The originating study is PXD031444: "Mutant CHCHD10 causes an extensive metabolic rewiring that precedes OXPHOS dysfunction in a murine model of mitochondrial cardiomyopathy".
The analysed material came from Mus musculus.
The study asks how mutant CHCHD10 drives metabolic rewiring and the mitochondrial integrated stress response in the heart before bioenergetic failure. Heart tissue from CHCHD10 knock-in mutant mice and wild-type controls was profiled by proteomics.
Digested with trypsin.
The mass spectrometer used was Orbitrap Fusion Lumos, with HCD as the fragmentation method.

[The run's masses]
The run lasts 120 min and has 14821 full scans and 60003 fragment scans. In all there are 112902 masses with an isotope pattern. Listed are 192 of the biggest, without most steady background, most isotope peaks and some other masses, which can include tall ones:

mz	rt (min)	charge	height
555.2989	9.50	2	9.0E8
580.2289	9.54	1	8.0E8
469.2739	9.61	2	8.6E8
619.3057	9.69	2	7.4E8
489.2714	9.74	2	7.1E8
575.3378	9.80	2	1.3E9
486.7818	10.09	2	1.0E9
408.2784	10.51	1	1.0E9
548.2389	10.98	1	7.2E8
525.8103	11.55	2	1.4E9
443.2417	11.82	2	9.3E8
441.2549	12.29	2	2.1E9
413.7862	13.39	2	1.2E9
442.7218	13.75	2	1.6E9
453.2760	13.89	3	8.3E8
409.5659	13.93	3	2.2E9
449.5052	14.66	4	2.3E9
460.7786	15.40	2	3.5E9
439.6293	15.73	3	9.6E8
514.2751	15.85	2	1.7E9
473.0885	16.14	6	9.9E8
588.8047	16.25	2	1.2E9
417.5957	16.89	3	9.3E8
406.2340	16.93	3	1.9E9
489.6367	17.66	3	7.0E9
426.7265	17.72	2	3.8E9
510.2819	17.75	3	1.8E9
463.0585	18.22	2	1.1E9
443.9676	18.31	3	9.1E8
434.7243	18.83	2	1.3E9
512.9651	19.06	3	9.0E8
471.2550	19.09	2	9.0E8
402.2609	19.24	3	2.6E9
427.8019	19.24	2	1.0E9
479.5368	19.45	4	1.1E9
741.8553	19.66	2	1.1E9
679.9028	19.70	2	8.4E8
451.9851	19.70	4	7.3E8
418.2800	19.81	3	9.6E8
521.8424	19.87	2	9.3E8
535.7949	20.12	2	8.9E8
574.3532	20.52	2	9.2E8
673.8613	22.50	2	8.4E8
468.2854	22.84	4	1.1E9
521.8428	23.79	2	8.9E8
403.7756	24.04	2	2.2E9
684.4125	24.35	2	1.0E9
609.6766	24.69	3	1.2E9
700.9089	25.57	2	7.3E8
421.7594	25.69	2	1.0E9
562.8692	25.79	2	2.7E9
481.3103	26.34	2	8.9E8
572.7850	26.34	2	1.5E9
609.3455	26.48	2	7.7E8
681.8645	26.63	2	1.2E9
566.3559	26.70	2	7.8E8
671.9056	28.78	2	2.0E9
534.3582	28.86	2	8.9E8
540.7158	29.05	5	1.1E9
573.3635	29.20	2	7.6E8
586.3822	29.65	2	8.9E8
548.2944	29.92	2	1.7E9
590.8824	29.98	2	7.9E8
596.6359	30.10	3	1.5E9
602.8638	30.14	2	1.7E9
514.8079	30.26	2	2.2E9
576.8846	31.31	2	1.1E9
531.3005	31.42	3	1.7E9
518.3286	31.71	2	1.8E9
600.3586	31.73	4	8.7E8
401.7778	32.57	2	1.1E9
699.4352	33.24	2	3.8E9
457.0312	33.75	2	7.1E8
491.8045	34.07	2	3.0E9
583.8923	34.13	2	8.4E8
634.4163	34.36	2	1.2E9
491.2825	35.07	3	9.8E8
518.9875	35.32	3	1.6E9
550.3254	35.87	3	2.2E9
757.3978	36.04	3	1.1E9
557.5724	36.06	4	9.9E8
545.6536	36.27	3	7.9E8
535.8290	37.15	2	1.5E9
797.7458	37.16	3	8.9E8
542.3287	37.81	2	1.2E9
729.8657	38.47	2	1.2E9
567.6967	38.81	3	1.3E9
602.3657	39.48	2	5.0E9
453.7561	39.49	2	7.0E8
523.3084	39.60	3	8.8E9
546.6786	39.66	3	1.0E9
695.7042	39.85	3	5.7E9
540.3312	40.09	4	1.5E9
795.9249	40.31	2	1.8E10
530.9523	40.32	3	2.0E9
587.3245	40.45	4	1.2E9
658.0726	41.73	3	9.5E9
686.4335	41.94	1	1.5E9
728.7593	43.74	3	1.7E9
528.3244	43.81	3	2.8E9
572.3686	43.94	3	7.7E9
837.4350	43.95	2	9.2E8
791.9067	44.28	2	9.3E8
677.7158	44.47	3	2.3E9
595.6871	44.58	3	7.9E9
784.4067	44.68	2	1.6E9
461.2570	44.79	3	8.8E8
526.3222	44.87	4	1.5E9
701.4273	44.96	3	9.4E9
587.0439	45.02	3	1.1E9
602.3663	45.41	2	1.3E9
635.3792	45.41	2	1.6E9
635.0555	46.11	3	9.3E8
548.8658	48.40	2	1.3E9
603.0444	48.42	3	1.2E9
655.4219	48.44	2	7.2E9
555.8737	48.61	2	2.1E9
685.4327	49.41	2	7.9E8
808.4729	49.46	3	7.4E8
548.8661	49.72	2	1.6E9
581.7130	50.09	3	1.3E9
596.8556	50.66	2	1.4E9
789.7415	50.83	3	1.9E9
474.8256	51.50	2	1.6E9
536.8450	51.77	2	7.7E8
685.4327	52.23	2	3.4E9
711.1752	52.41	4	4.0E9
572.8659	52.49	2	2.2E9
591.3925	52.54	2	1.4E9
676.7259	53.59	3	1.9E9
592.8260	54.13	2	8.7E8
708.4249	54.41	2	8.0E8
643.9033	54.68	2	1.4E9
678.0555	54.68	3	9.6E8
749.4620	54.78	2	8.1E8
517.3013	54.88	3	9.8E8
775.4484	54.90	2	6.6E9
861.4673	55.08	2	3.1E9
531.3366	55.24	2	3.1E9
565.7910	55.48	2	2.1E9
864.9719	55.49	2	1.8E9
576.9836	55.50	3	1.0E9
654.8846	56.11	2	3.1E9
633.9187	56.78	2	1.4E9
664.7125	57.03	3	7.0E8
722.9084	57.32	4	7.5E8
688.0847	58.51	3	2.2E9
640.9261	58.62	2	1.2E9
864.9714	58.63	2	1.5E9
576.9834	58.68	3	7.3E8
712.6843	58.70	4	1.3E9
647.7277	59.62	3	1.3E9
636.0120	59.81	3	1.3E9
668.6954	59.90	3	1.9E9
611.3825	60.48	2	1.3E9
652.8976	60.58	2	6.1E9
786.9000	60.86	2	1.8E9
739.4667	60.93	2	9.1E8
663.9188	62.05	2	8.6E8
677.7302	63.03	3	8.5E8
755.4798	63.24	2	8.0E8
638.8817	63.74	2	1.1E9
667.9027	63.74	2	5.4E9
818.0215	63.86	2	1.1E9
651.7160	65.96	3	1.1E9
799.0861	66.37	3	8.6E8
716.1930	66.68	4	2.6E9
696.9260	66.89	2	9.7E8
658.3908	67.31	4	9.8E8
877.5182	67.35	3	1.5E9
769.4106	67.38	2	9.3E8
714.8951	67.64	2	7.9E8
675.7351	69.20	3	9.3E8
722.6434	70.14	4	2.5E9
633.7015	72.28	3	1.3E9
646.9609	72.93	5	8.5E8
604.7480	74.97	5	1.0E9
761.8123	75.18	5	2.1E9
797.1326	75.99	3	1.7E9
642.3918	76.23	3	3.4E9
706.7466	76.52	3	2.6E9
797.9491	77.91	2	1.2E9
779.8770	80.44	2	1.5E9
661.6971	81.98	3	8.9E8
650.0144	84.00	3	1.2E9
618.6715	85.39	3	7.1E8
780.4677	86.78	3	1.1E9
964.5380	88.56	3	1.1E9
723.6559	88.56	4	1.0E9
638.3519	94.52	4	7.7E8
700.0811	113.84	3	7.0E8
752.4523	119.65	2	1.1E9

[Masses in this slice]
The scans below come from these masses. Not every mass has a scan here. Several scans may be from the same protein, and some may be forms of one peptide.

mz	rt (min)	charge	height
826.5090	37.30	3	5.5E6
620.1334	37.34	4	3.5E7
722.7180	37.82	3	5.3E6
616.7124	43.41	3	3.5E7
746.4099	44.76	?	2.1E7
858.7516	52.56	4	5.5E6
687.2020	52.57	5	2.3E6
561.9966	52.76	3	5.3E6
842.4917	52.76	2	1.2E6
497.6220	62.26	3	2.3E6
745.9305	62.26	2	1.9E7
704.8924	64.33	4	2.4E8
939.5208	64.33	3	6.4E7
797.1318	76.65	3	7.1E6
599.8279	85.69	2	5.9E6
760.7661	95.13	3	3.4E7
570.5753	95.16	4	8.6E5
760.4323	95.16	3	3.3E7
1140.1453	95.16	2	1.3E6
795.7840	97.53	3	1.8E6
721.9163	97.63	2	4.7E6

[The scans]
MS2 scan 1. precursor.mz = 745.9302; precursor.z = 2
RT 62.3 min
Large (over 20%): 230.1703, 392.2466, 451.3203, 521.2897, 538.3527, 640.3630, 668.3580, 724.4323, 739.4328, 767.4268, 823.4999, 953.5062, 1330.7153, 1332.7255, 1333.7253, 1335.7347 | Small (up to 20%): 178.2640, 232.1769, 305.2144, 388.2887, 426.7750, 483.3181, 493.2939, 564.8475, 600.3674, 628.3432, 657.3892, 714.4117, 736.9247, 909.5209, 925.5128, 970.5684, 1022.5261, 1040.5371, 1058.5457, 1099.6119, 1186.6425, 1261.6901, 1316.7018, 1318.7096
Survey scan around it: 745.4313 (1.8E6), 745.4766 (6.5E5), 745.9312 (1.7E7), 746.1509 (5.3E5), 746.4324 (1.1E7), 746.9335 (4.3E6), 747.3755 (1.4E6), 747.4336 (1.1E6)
Shortlist:
1. (+304.21)-SEFVWSK(+304.21), probability 0.99
Source protein: Myomesin-1 (Myom1, Q62234)
Fragment annotation:
cleaved tag: 305.2144
b1: 392.2466
y1: 451.3203
a2: 493.2939
b2: 521.2897
y2: 538.3527
a3: 640.3630
b3: 668.3580
y3: 724.4323
parent-H2O^2: 736.9247
a4: 739.4328
b4: 767.4268
y4: 823.4999
a5: 925.5128
b5: 953.5062
y5: 970.5684
b6-H2O: 1022.5261
b6: 1040.5371
y6: 1099.6119

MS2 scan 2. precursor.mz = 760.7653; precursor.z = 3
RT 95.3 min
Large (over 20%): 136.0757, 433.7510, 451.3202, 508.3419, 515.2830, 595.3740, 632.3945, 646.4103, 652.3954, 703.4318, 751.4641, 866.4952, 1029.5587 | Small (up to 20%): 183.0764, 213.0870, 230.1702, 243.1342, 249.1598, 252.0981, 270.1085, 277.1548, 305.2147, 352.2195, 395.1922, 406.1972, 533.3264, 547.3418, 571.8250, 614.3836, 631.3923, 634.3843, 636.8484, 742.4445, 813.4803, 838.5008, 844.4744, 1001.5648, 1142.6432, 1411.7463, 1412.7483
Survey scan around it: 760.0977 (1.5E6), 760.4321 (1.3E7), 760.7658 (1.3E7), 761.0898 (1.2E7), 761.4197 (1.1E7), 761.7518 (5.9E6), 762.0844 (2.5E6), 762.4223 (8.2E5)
Shortlist:
1. (+304.21)-ELVGYYIEASVVGSGK(+304.21) isolated at M+1, probability 0.99
Source protein: Myomesin-1 (Myom1, Q62234)
Fragment annotation:
imm Y: 136.0757
internal IE: 243.1342
internal YI-CO: 249.1598
internal YI: 277.1548
cleaved tag: 305.2147
internal YIE: 406.1972
y1: 451.3202
y2: 508.3419
b2: 547.3418
y3: 595.3740
y4-H2O: 634.3843
b3: 646.4103
y4: 652.3954
b4: 703.4318
y5: 751.4641
a5: 838.5008
b5: 866.4952
a6: 1001.5648
b6: 1029.5587
b7: 1142.6432
b10-H2O: 1411.7463
b10-H2O M+1: 1412.7483

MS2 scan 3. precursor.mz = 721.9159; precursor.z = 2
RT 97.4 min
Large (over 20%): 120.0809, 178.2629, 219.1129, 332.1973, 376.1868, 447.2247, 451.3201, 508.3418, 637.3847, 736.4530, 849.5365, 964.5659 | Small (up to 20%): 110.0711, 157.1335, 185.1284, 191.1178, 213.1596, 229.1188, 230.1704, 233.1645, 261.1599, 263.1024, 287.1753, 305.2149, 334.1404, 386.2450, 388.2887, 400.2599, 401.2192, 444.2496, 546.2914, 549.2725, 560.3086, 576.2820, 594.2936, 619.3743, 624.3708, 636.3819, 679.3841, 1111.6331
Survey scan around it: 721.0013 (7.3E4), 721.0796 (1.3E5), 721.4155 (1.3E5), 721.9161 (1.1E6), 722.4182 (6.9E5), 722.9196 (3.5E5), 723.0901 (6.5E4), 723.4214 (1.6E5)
Shortlist:
1. FALFDLVEGK(+304.21), probability 0.99
Source protein: Myomesin-1 (Myom1, Q62234)
Fragment annotation:
imm F: 120.0809
internal AL-CO: 157.1335
internal AL: 185.1284
a2: 191.1178
internal LV: 213.1596
b2: 219.1129
internal DL: 229.1188
internal LF-CO: 233.1645
internal LF: 261.1599
internal FD: 263.1024
cleaved tag: 305.2149
b3: 332.1973
internal LFD: 376.1868
internal ALFD: 447.2247
y1: 451.3201
y2: 508.3418
b5-H2O: 576.2820
b5: 594.2936
y3-H2O: 619.3743
y3: 637.3847
y4: 736.4530
y5: 849.5365
y6: 964.5659
y7: 1111.6331

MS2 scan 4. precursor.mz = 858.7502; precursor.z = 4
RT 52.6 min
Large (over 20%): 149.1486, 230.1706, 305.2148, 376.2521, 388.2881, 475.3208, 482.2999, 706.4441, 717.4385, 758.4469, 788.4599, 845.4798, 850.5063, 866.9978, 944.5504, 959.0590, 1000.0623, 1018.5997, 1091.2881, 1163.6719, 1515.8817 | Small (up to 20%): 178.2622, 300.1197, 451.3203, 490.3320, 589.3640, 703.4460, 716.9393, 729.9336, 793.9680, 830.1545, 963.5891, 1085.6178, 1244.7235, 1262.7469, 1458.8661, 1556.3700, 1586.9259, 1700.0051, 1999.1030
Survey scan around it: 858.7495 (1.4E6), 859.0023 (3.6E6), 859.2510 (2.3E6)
Shortlist:
1. (+304.21)-AVNQAGVGK(+304.21)PSDLAGPVVAETRPGTK(+304.21), probability 0.99
Source protein: Myomesin-1 (Myom1, Q62234)
Fragment annotation:
internal PSD: 300.1197
cleaved tag: 305.2148
b1: 376.2521
y1: 451.3203
b2: 475.3208
y6^2: 482.2999
internal GK(+304.21): 490.3320
b3: 589.3640
y4: 706.4441
b9^2: 717.4385
y11^2: 729.9336
y12^2: 758.4469
b5: 788.4599
y13^2: 793.9680
y19^3: 830.1545
b6: 845.4798
y14^2: 850.5063
b12^2: 866.9978
b7: 944.5504
b14^2: 959.0590
y6: 963.5891
y17^2: 1000.0623
y8: 1163.6719
y19^2: 1244.7235
y9: 1262.7469
y11: 1458.8661
y12: 1515.8817
y13: 1586.9259
y14: 1700.0051
y17: 1999.1030

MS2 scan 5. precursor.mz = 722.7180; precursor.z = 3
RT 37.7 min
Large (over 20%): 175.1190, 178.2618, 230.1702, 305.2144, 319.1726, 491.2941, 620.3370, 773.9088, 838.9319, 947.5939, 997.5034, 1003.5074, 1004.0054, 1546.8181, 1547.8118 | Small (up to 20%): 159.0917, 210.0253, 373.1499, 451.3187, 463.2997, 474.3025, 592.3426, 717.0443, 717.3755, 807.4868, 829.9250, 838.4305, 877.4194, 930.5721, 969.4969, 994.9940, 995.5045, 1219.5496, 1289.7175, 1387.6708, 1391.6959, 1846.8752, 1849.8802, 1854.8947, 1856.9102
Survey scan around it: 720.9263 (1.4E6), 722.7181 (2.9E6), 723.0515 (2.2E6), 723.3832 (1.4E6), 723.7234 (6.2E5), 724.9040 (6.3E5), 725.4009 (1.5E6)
Shortlist:
1. (+304.21)-WEPC(+57.02)NNNPVK(+304.21)GSR, probability 0.99
Source protein: Myomesin-1 (Myom1, Q62234)
Fragment annotation:
imm W: 159.0917
y1: 175.1190
cleaved tag: 305.2144
y3: 319.1726
a1: 463.2997
y6^2: 474.3025
b1: 491.2941
a2: 592.3426
b2: 620.3370
parent-NH3^3: 717.0443
parent-NH3^3 M+1: 717.3755
y11^2: 773.9088
y12^2: 838.4305
y12^2 M+1: 838.9319
b4: 877.4194
y6-NH3: 930.5721
y6: 947.5939
b7: 1219.5496
y9: 1289.7175
y11: 1546.8181
y11 M+1: 1547.8118

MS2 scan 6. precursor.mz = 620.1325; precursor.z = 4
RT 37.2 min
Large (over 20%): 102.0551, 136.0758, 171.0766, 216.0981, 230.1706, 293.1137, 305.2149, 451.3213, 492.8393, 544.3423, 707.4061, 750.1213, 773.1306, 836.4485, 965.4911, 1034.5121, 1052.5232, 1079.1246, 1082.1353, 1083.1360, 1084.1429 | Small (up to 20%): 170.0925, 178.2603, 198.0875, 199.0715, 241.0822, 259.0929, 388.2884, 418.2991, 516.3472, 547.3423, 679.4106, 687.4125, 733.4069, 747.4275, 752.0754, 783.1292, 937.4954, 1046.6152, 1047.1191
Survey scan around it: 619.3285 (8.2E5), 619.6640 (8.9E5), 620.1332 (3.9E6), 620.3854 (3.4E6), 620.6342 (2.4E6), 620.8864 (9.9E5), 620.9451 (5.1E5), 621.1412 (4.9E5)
Shortlist:
1. (+304.21)-LEVENK(+304.21)GDK(+304.21)TK(+304.21), probability 0.90
Source protein: Myomesin-1 (Myom1, Q62234)
Fragment annotation:
imm E: 102.0551
cleaved tag: 305.2149
b1: 418.2991
y1: 451.3213
y3^2: 492.8393
b2: 547.3423
y10^3: 687.4125
b8^2: 747.4275

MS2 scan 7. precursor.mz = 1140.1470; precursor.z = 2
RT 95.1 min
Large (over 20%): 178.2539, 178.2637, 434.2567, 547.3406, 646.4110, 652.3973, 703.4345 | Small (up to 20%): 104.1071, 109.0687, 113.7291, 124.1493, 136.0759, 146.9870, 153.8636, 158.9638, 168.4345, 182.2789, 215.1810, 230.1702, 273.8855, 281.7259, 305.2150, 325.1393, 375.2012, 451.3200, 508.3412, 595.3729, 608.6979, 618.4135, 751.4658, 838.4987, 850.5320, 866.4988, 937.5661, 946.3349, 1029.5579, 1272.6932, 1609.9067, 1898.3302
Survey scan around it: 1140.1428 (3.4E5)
Shortlist:
1. (+304.21)-ELVGYYIEASVVGSGK(+304.21), probability 0.99
Source protein: Myomesin-1 (Myom1, Q62234)
Fragment annotation:
imm Y: 136.0759
cleaved tag: 305.2150
b1: 434.2567
y1: 451.3200
y2: 508.3412
b2: 547.3406
y3: 595.3729
a3: 618.4135
b3: 646.4110
y4: 652.3973
b4: 703.4345
y5: 751.4658
a5: 838.4987
y6: 850.5320
b5: 866.4988
y7: 937.5661
b6: 1029.5579

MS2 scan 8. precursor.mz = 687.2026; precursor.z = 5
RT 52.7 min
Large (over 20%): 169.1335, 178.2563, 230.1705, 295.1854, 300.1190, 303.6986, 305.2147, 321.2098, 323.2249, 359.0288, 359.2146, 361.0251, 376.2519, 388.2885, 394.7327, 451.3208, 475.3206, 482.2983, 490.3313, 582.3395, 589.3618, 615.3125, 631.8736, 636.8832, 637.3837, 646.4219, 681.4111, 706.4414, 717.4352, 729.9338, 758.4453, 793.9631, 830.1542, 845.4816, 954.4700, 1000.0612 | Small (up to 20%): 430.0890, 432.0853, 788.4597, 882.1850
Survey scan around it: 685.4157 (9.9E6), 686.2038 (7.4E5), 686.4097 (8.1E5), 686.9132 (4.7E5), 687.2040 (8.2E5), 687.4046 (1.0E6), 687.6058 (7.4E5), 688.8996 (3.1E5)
The same neutral mass as scan 4, at another charge and at about the same time. Shared peaks include scan 4's y1, y4, y6^2, y11^2, y12^2, y13^2, y17^2 and y19^3.
Shortlist:
1. (+304.21)-AVNQAGVGK(+304.21)PSDLAGPVVAETRPGTK(+304.21), probability 0.99
Source protein: Myomesin-1 (Myom1, Q62234)
Fragment annotation:
internal PSD: 300.1190
cleaved tag: 305.2147
b1: 376.2519
y1: 451.3208
b2: 475.3206
y6^2: 482.2983
internal GK(+304.21): 490.3313
y8^2: 582.3395
b3: 589.3618
y9^2: 631.8736
internal GVGK(+304.21): 646.4219
y10^2: 681.4111
y4: 706.4414
y11^2: 729.9338
y12^2: 758.4453
b5: 788.4597
y13^2: 793.9631
y19^3: 830.1542
b6: 845.4816
y21^3: 882.1850
y17^2: 1000.0612

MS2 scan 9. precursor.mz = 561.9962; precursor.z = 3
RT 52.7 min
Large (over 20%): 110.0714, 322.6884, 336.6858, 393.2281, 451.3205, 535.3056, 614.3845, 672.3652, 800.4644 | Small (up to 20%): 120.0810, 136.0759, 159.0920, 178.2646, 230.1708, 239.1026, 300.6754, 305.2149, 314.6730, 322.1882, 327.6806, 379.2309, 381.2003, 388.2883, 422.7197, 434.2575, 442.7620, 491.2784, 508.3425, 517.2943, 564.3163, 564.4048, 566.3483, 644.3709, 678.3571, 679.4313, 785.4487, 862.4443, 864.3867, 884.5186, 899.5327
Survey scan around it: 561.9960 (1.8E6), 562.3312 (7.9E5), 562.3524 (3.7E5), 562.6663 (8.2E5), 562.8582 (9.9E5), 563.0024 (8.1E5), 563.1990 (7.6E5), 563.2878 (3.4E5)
Shortlist:
1. (+304.21)-ETHIVWYK(+304.21), probability 0.99
Source protein: Myomesin-1 (Myom1, Q62234)
Fragment annotation:
imm H: 110.0714
imm Y: 136.0759
imm W: 159.0920
cleaved tag: 305.2149
b3-H2O^2: 327.6806
b3^2: 336.6858
b4^2: 393.2281
b1: 434.2575
b5^2: 442.7620
y1: 451.3205
b2-H2O: 517.2943
b2: 535.3056
y2: 614.3845
a3: 644.3709
b3: 672.3652
b4: 785.4487
y3: 800.4644
b5: 884.5186
y4: 899.5327

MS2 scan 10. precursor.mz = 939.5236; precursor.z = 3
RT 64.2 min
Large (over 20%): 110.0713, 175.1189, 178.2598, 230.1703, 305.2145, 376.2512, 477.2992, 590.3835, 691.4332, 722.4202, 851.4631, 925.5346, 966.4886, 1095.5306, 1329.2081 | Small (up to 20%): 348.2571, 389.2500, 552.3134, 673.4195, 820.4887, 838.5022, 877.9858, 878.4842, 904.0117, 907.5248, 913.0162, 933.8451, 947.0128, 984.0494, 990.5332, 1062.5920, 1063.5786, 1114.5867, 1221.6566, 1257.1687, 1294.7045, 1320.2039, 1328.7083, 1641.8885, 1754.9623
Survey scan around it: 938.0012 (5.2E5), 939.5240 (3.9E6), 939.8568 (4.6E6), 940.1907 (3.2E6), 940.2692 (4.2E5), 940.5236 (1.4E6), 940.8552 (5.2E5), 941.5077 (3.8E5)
Shortlist:
1. (+304.21)-ATLTFSHLNK(+304.21)EDEGLYTIR, probability 0.99
Source protein: Myomesin-1 (Myom1, Q62234)
Fragment annotation:
imm H: 110.0713
y1: 175.1189
cleaved tag: 305.2145
a1: 348.2571
b1: 376.2512
y3: 389.2500
b2: 477.2992
y4: 552.3134
b3: 590.3835
b4-H2O: 673.4195
b4: 691.4332
y6: 722.4202
b5-H2O: 820.4887
b5: 838.5022
y7: 851.4631
y12^2: 877.9858
y12^2 M+1: 878.4842
b6-H2O: 907.5248
b6: 925.5346
parent-NH3^3: 933.8451
y8: 966.4886
b7: 1062.5920
y9: 1095.5306
y11: 1641.8885
y12: 1754.9623

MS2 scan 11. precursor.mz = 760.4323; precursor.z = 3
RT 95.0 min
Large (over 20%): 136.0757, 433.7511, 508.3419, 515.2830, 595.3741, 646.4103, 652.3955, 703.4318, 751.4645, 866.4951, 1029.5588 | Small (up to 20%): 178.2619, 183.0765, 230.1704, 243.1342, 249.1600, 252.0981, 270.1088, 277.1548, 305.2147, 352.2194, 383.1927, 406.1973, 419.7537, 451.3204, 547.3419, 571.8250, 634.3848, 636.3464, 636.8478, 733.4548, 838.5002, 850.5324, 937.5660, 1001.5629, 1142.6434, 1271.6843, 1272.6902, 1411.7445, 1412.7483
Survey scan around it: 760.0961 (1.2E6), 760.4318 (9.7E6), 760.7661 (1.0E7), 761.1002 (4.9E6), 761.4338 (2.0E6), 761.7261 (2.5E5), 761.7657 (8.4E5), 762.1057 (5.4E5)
Same neutral mass as scan 7, in a different charge state and at about the same time. Recurring here: that scan's b6, y1, y2, y3, y4, y5, y6 and y7.
Shortlist:
1. (+304.21)-ELVGYYIEASVVGSGK(+304.21), probability 0.99
Source protein: Myomesin-1 (Myom1, Q62234)
Fragment annotation:
imm Y: 136.0757
internal IE: 243.1342
internal YI-CO: 249.1600
internal YI: 277.1548
cleaved tag: 305.2147
internal YIE: 406.1973
y1: 451.3204
y2: 508.3419
b2: 547.3419
y3: 595.3741
y4-H2O: 634.3848
b3: 646.4103
y4: 652.3955
b4: 703.4318
y5-H2O: 733.4548
y5: 751.4645
a5: 838.5002
y6: 850.5324
b5: 866.4951
y7: 937.5660
a6: 1001.5629
b6: 1029.5588
b7: 1142.6434
b8: 1271.6843
b8 M+1: 1272.6902
b10-H2O: 1411.7445
b10-H2O M+1: 1412.7483

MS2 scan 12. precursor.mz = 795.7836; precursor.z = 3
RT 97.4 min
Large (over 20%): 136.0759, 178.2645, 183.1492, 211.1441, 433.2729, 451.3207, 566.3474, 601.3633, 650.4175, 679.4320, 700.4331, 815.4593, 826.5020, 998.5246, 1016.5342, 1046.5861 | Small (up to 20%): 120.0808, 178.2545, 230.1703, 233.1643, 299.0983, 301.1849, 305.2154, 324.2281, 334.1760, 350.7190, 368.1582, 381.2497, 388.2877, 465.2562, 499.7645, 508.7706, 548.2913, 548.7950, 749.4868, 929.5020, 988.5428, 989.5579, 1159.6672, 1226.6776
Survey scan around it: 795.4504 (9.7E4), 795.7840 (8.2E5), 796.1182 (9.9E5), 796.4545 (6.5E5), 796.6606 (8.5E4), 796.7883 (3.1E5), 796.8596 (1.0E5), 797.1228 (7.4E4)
Shortlist:
1. (+304.21)-QPAVDGGSPILGYFIDK(+304.21), probability 0.99
Source protein: Myomesin-1 (Myom1, Q62234)
Fragment annotation:
imm F: 120.0808
imm Y: 136.0759
internal PI-CO: 183.1492
internal PI: 211.1441
cleaved tag: 305.2154
internal PIL: 324.2281
internal LGY: 334.1760
internal GYF: 368.1582
internal PILG: 381.2497
b1: 433.2729
y1: 451.3207
y2: 566.3474
b3: 601.3633
y3: 679.4320
b4: 700.4331
b5: 815.4593
y4: 826.5020
b7: 929.5020
a8: 988.5428
y5: 989.5579
b8-H2O: 998.5246
b8: 1016.5342
y6: 1046.5861
y7: 1159.6672
b10: 1226.6776

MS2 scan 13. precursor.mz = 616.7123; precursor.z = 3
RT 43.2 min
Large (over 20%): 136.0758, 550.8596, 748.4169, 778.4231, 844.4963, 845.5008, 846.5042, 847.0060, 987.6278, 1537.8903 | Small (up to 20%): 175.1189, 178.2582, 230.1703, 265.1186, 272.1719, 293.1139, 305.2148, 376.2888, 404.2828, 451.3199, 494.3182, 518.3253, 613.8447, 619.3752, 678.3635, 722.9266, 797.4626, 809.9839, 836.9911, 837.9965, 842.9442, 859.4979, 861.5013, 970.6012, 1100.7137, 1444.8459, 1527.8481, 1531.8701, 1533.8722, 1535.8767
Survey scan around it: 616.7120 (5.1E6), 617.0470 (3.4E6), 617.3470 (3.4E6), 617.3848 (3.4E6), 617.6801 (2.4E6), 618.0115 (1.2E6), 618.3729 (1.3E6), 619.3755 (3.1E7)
Shortlist:
1. (+304.21)-VNTELPVK(+304.21)SPR, probability 0.99
Source protein: Myomesin-1 (Myom1, Q62234)
Fragment annotation:
y1: 175.1189
y2: 272.1719
cleaved tag: 305.2148
a1: 376.2888
b1: 404.2828
y6^2: 494.3182
b2: 518.3253
y7^2: 550.8596
b3: 619.3752
y10^2: 722.9266
b4: 748.4169
b5: 861.5013
y6-NH3: 970.6012
y6: 987.6278
y7: 1100.7137
y10: 1444.8459

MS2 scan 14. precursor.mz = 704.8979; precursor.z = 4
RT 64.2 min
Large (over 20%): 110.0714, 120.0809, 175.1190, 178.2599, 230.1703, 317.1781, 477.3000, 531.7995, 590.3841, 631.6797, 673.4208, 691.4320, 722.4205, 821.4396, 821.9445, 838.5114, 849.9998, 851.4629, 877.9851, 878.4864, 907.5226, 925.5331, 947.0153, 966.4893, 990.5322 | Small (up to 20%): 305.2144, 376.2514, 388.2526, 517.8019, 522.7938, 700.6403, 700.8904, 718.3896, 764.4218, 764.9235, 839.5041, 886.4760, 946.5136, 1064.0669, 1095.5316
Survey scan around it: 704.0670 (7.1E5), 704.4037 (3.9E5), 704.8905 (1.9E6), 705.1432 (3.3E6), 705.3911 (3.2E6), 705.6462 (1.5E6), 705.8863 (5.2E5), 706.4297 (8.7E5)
The same neutral mass as scan 10, in a different charge state and at about the same time. Recurring here: scan 10's b4, b6, y1, y6, y7, y8, y9 and y12^2.
Shortlist:
1. (+304.21)-ATLTFSHLNK(+304.21)EDEGLYTIR, probability 0.90
Source protein: Myomesin-1 (Myom1, Q62234)
Fragment annotation:
imm H: 110.0714
imm F: 120.0809
y1: 175.1190
cleaved tag: 305.2144
b1: 376.2514
b2: 477.3000
b7-H2O^2: 522.7938
b7^2: 531.7995
b3: 590.3841
b4-H2O: 673.4208
b4: 691.4320
parent-NH3^4: 700.6403
parent-NH3^4 M+1: 700.8904
y6: 722.4205
y10^2: 764.4218
y10^2 M+1: 764.9235
y11^2: 821.4396
y7: 851.4629
y12^2: 877.9851
y12^2 M+1: 878.4864
b6-H2O: 907.5226
b6: 925.5331
y13^2: 946.5136
y13^2 M+1: 947.0153
y8: 966.4893
y9: 1095.5316

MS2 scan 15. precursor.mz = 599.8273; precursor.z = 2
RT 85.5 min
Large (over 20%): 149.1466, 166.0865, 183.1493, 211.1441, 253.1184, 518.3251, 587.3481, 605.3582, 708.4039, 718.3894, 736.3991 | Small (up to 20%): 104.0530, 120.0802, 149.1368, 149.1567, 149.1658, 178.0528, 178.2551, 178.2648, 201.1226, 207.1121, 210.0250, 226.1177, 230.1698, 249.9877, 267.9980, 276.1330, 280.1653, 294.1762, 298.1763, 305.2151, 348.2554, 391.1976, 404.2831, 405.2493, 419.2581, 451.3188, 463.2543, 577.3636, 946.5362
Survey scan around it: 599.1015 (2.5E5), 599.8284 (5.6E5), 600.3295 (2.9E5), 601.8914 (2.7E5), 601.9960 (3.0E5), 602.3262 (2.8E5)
Shortlist:
1. (+304.21)-GGVSMPLSF, probability 0.99
Source protein: Myomesin-1 (Myom1, Q62234)
Fragment annotation:
imm M: 104.0530
imm F: 120.0802
y1: 166.0865
internal PL-CO: 183.1493
internal LS: 201.1226
internal PL: 211.1441
y2: 253.1184
internal PLS-H2O: 280.1653
internal PLS: 298.1763
cleaved tag: 305.2151
b2: 419.2581
y4: 463.2543
b3: 518.3251
a4: 577.3636
b4-H2O: 587.3481
b4: 605.3582
a5: 708.4039
b5-H2O: 718.3894
b5: 736.3991
b7: 946.5362

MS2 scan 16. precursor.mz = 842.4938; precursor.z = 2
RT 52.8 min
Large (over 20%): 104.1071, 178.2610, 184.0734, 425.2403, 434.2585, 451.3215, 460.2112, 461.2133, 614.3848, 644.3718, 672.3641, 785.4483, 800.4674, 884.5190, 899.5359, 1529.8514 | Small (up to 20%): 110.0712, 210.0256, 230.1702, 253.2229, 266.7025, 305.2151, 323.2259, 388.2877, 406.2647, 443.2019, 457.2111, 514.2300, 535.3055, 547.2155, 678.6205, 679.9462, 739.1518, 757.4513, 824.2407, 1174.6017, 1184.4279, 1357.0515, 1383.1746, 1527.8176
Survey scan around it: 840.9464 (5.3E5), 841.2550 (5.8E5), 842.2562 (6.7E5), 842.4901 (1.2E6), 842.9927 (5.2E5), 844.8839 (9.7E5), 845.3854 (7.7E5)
Same neutral mass as scan 9, at another charge and at about the same time. Shared peaks include scan 9's b2, b3, b4, b5, y1, y2, y3 and y4.
Shortlist:
1. (+304.21)-ETHIVWYK(+304.21), probability 0.99
Source protein: Myomesin-1 (Myom1, Q62234)
Fragment annotation:
imm H: 110.0712
cleaved tag: 305.2151
a1: 406.2647
b1: 434.2585
y1: 451.3215
b2: 535.3055
y2: 614.3848
a3: 644.3718
b3: 672.3641
a4: 757.4513
b4: 785.4483
y3: 800.4674
b5: 884.5190
y4: 899.5359

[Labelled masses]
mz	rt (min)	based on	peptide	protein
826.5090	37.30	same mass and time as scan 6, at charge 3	(+304.21)-LEVENK(+304.21)GDK(+304.21)TK(+304.21)	Myom1
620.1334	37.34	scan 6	(+304.21)-LEVENK(+304.21)GDK(+304.21)TK(+304.21)	Myom1
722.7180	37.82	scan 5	(+304.21)-WEPC(+57.02)NNNPVK(+304.21)GSR	Myom1
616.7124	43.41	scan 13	(+304.21)-VNTELPVK(+304.21)SPR	Myom1
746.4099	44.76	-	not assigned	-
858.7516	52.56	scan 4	(+304.21)-AVNQAGVGK(+304.21)PSDLAGPVVAETRPGTK(+304.21)	Myom1
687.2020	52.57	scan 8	(+304.21)-AVNQAGVGK(+304.21)PSDLAGPVVAETRPGTK(+304.21)	Myom1
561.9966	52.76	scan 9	(+304.21)-ETHIVWYK(+304.21)	Myom1
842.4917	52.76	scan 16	(+304.21)-ETHIVWYK(+304.21)	Myom1
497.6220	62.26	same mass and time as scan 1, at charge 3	(+304.21)-SEFVWSK(+304.21)	Myom1
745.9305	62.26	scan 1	(+304.21)-SEFVWSK(+304.21)	Myom1
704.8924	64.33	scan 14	(+304.21)-ATLTFSHLNK(+304.21)EDEGLYTIR	Myom1
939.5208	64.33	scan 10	(+304.21)-ATLTFSHLNK(+304.21)EDEGLYTIR	Myom1
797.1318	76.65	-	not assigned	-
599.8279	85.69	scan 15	(+304.21)-GGVSMPLSF	Myom1
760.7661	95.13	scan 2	(+304.21)-ELVGYYIEASVVGSGK(+304.21) isolated at M+1	Myom1
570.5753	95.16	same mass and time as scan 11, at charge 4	(+304.21)-ELVGYYIEASVVGSGK(+304.21)	Myom1
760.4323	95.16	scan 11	(+304.21)-ELVGYYIEASVVGSGK(+304.21)	Myom1
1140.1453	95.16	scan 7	(+304.21)-ELVGYYIEASVVGSGK(+304.21)	Myom1
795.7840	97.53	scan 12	(+304.21)-QPAVDGGSPILGYFIDK(+304.21)	Myom1
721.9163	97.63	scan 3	FALFDLVEGK(+304.21)	Myom1

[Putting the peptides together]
- Scans 1, 2, 3, 4, 5, 6, 7, 8, 9, 10, 11, 12, 13, 14, 15 and 16: 11 peptides of Myomesin-1 (Myom1, Q62234). These scans cover residues 364-372, 445-463, 512-528, 666-686, 747-775, 1099-1124, 1149-1155, 1166-1176 and 1368-1375 of its 1667 residues.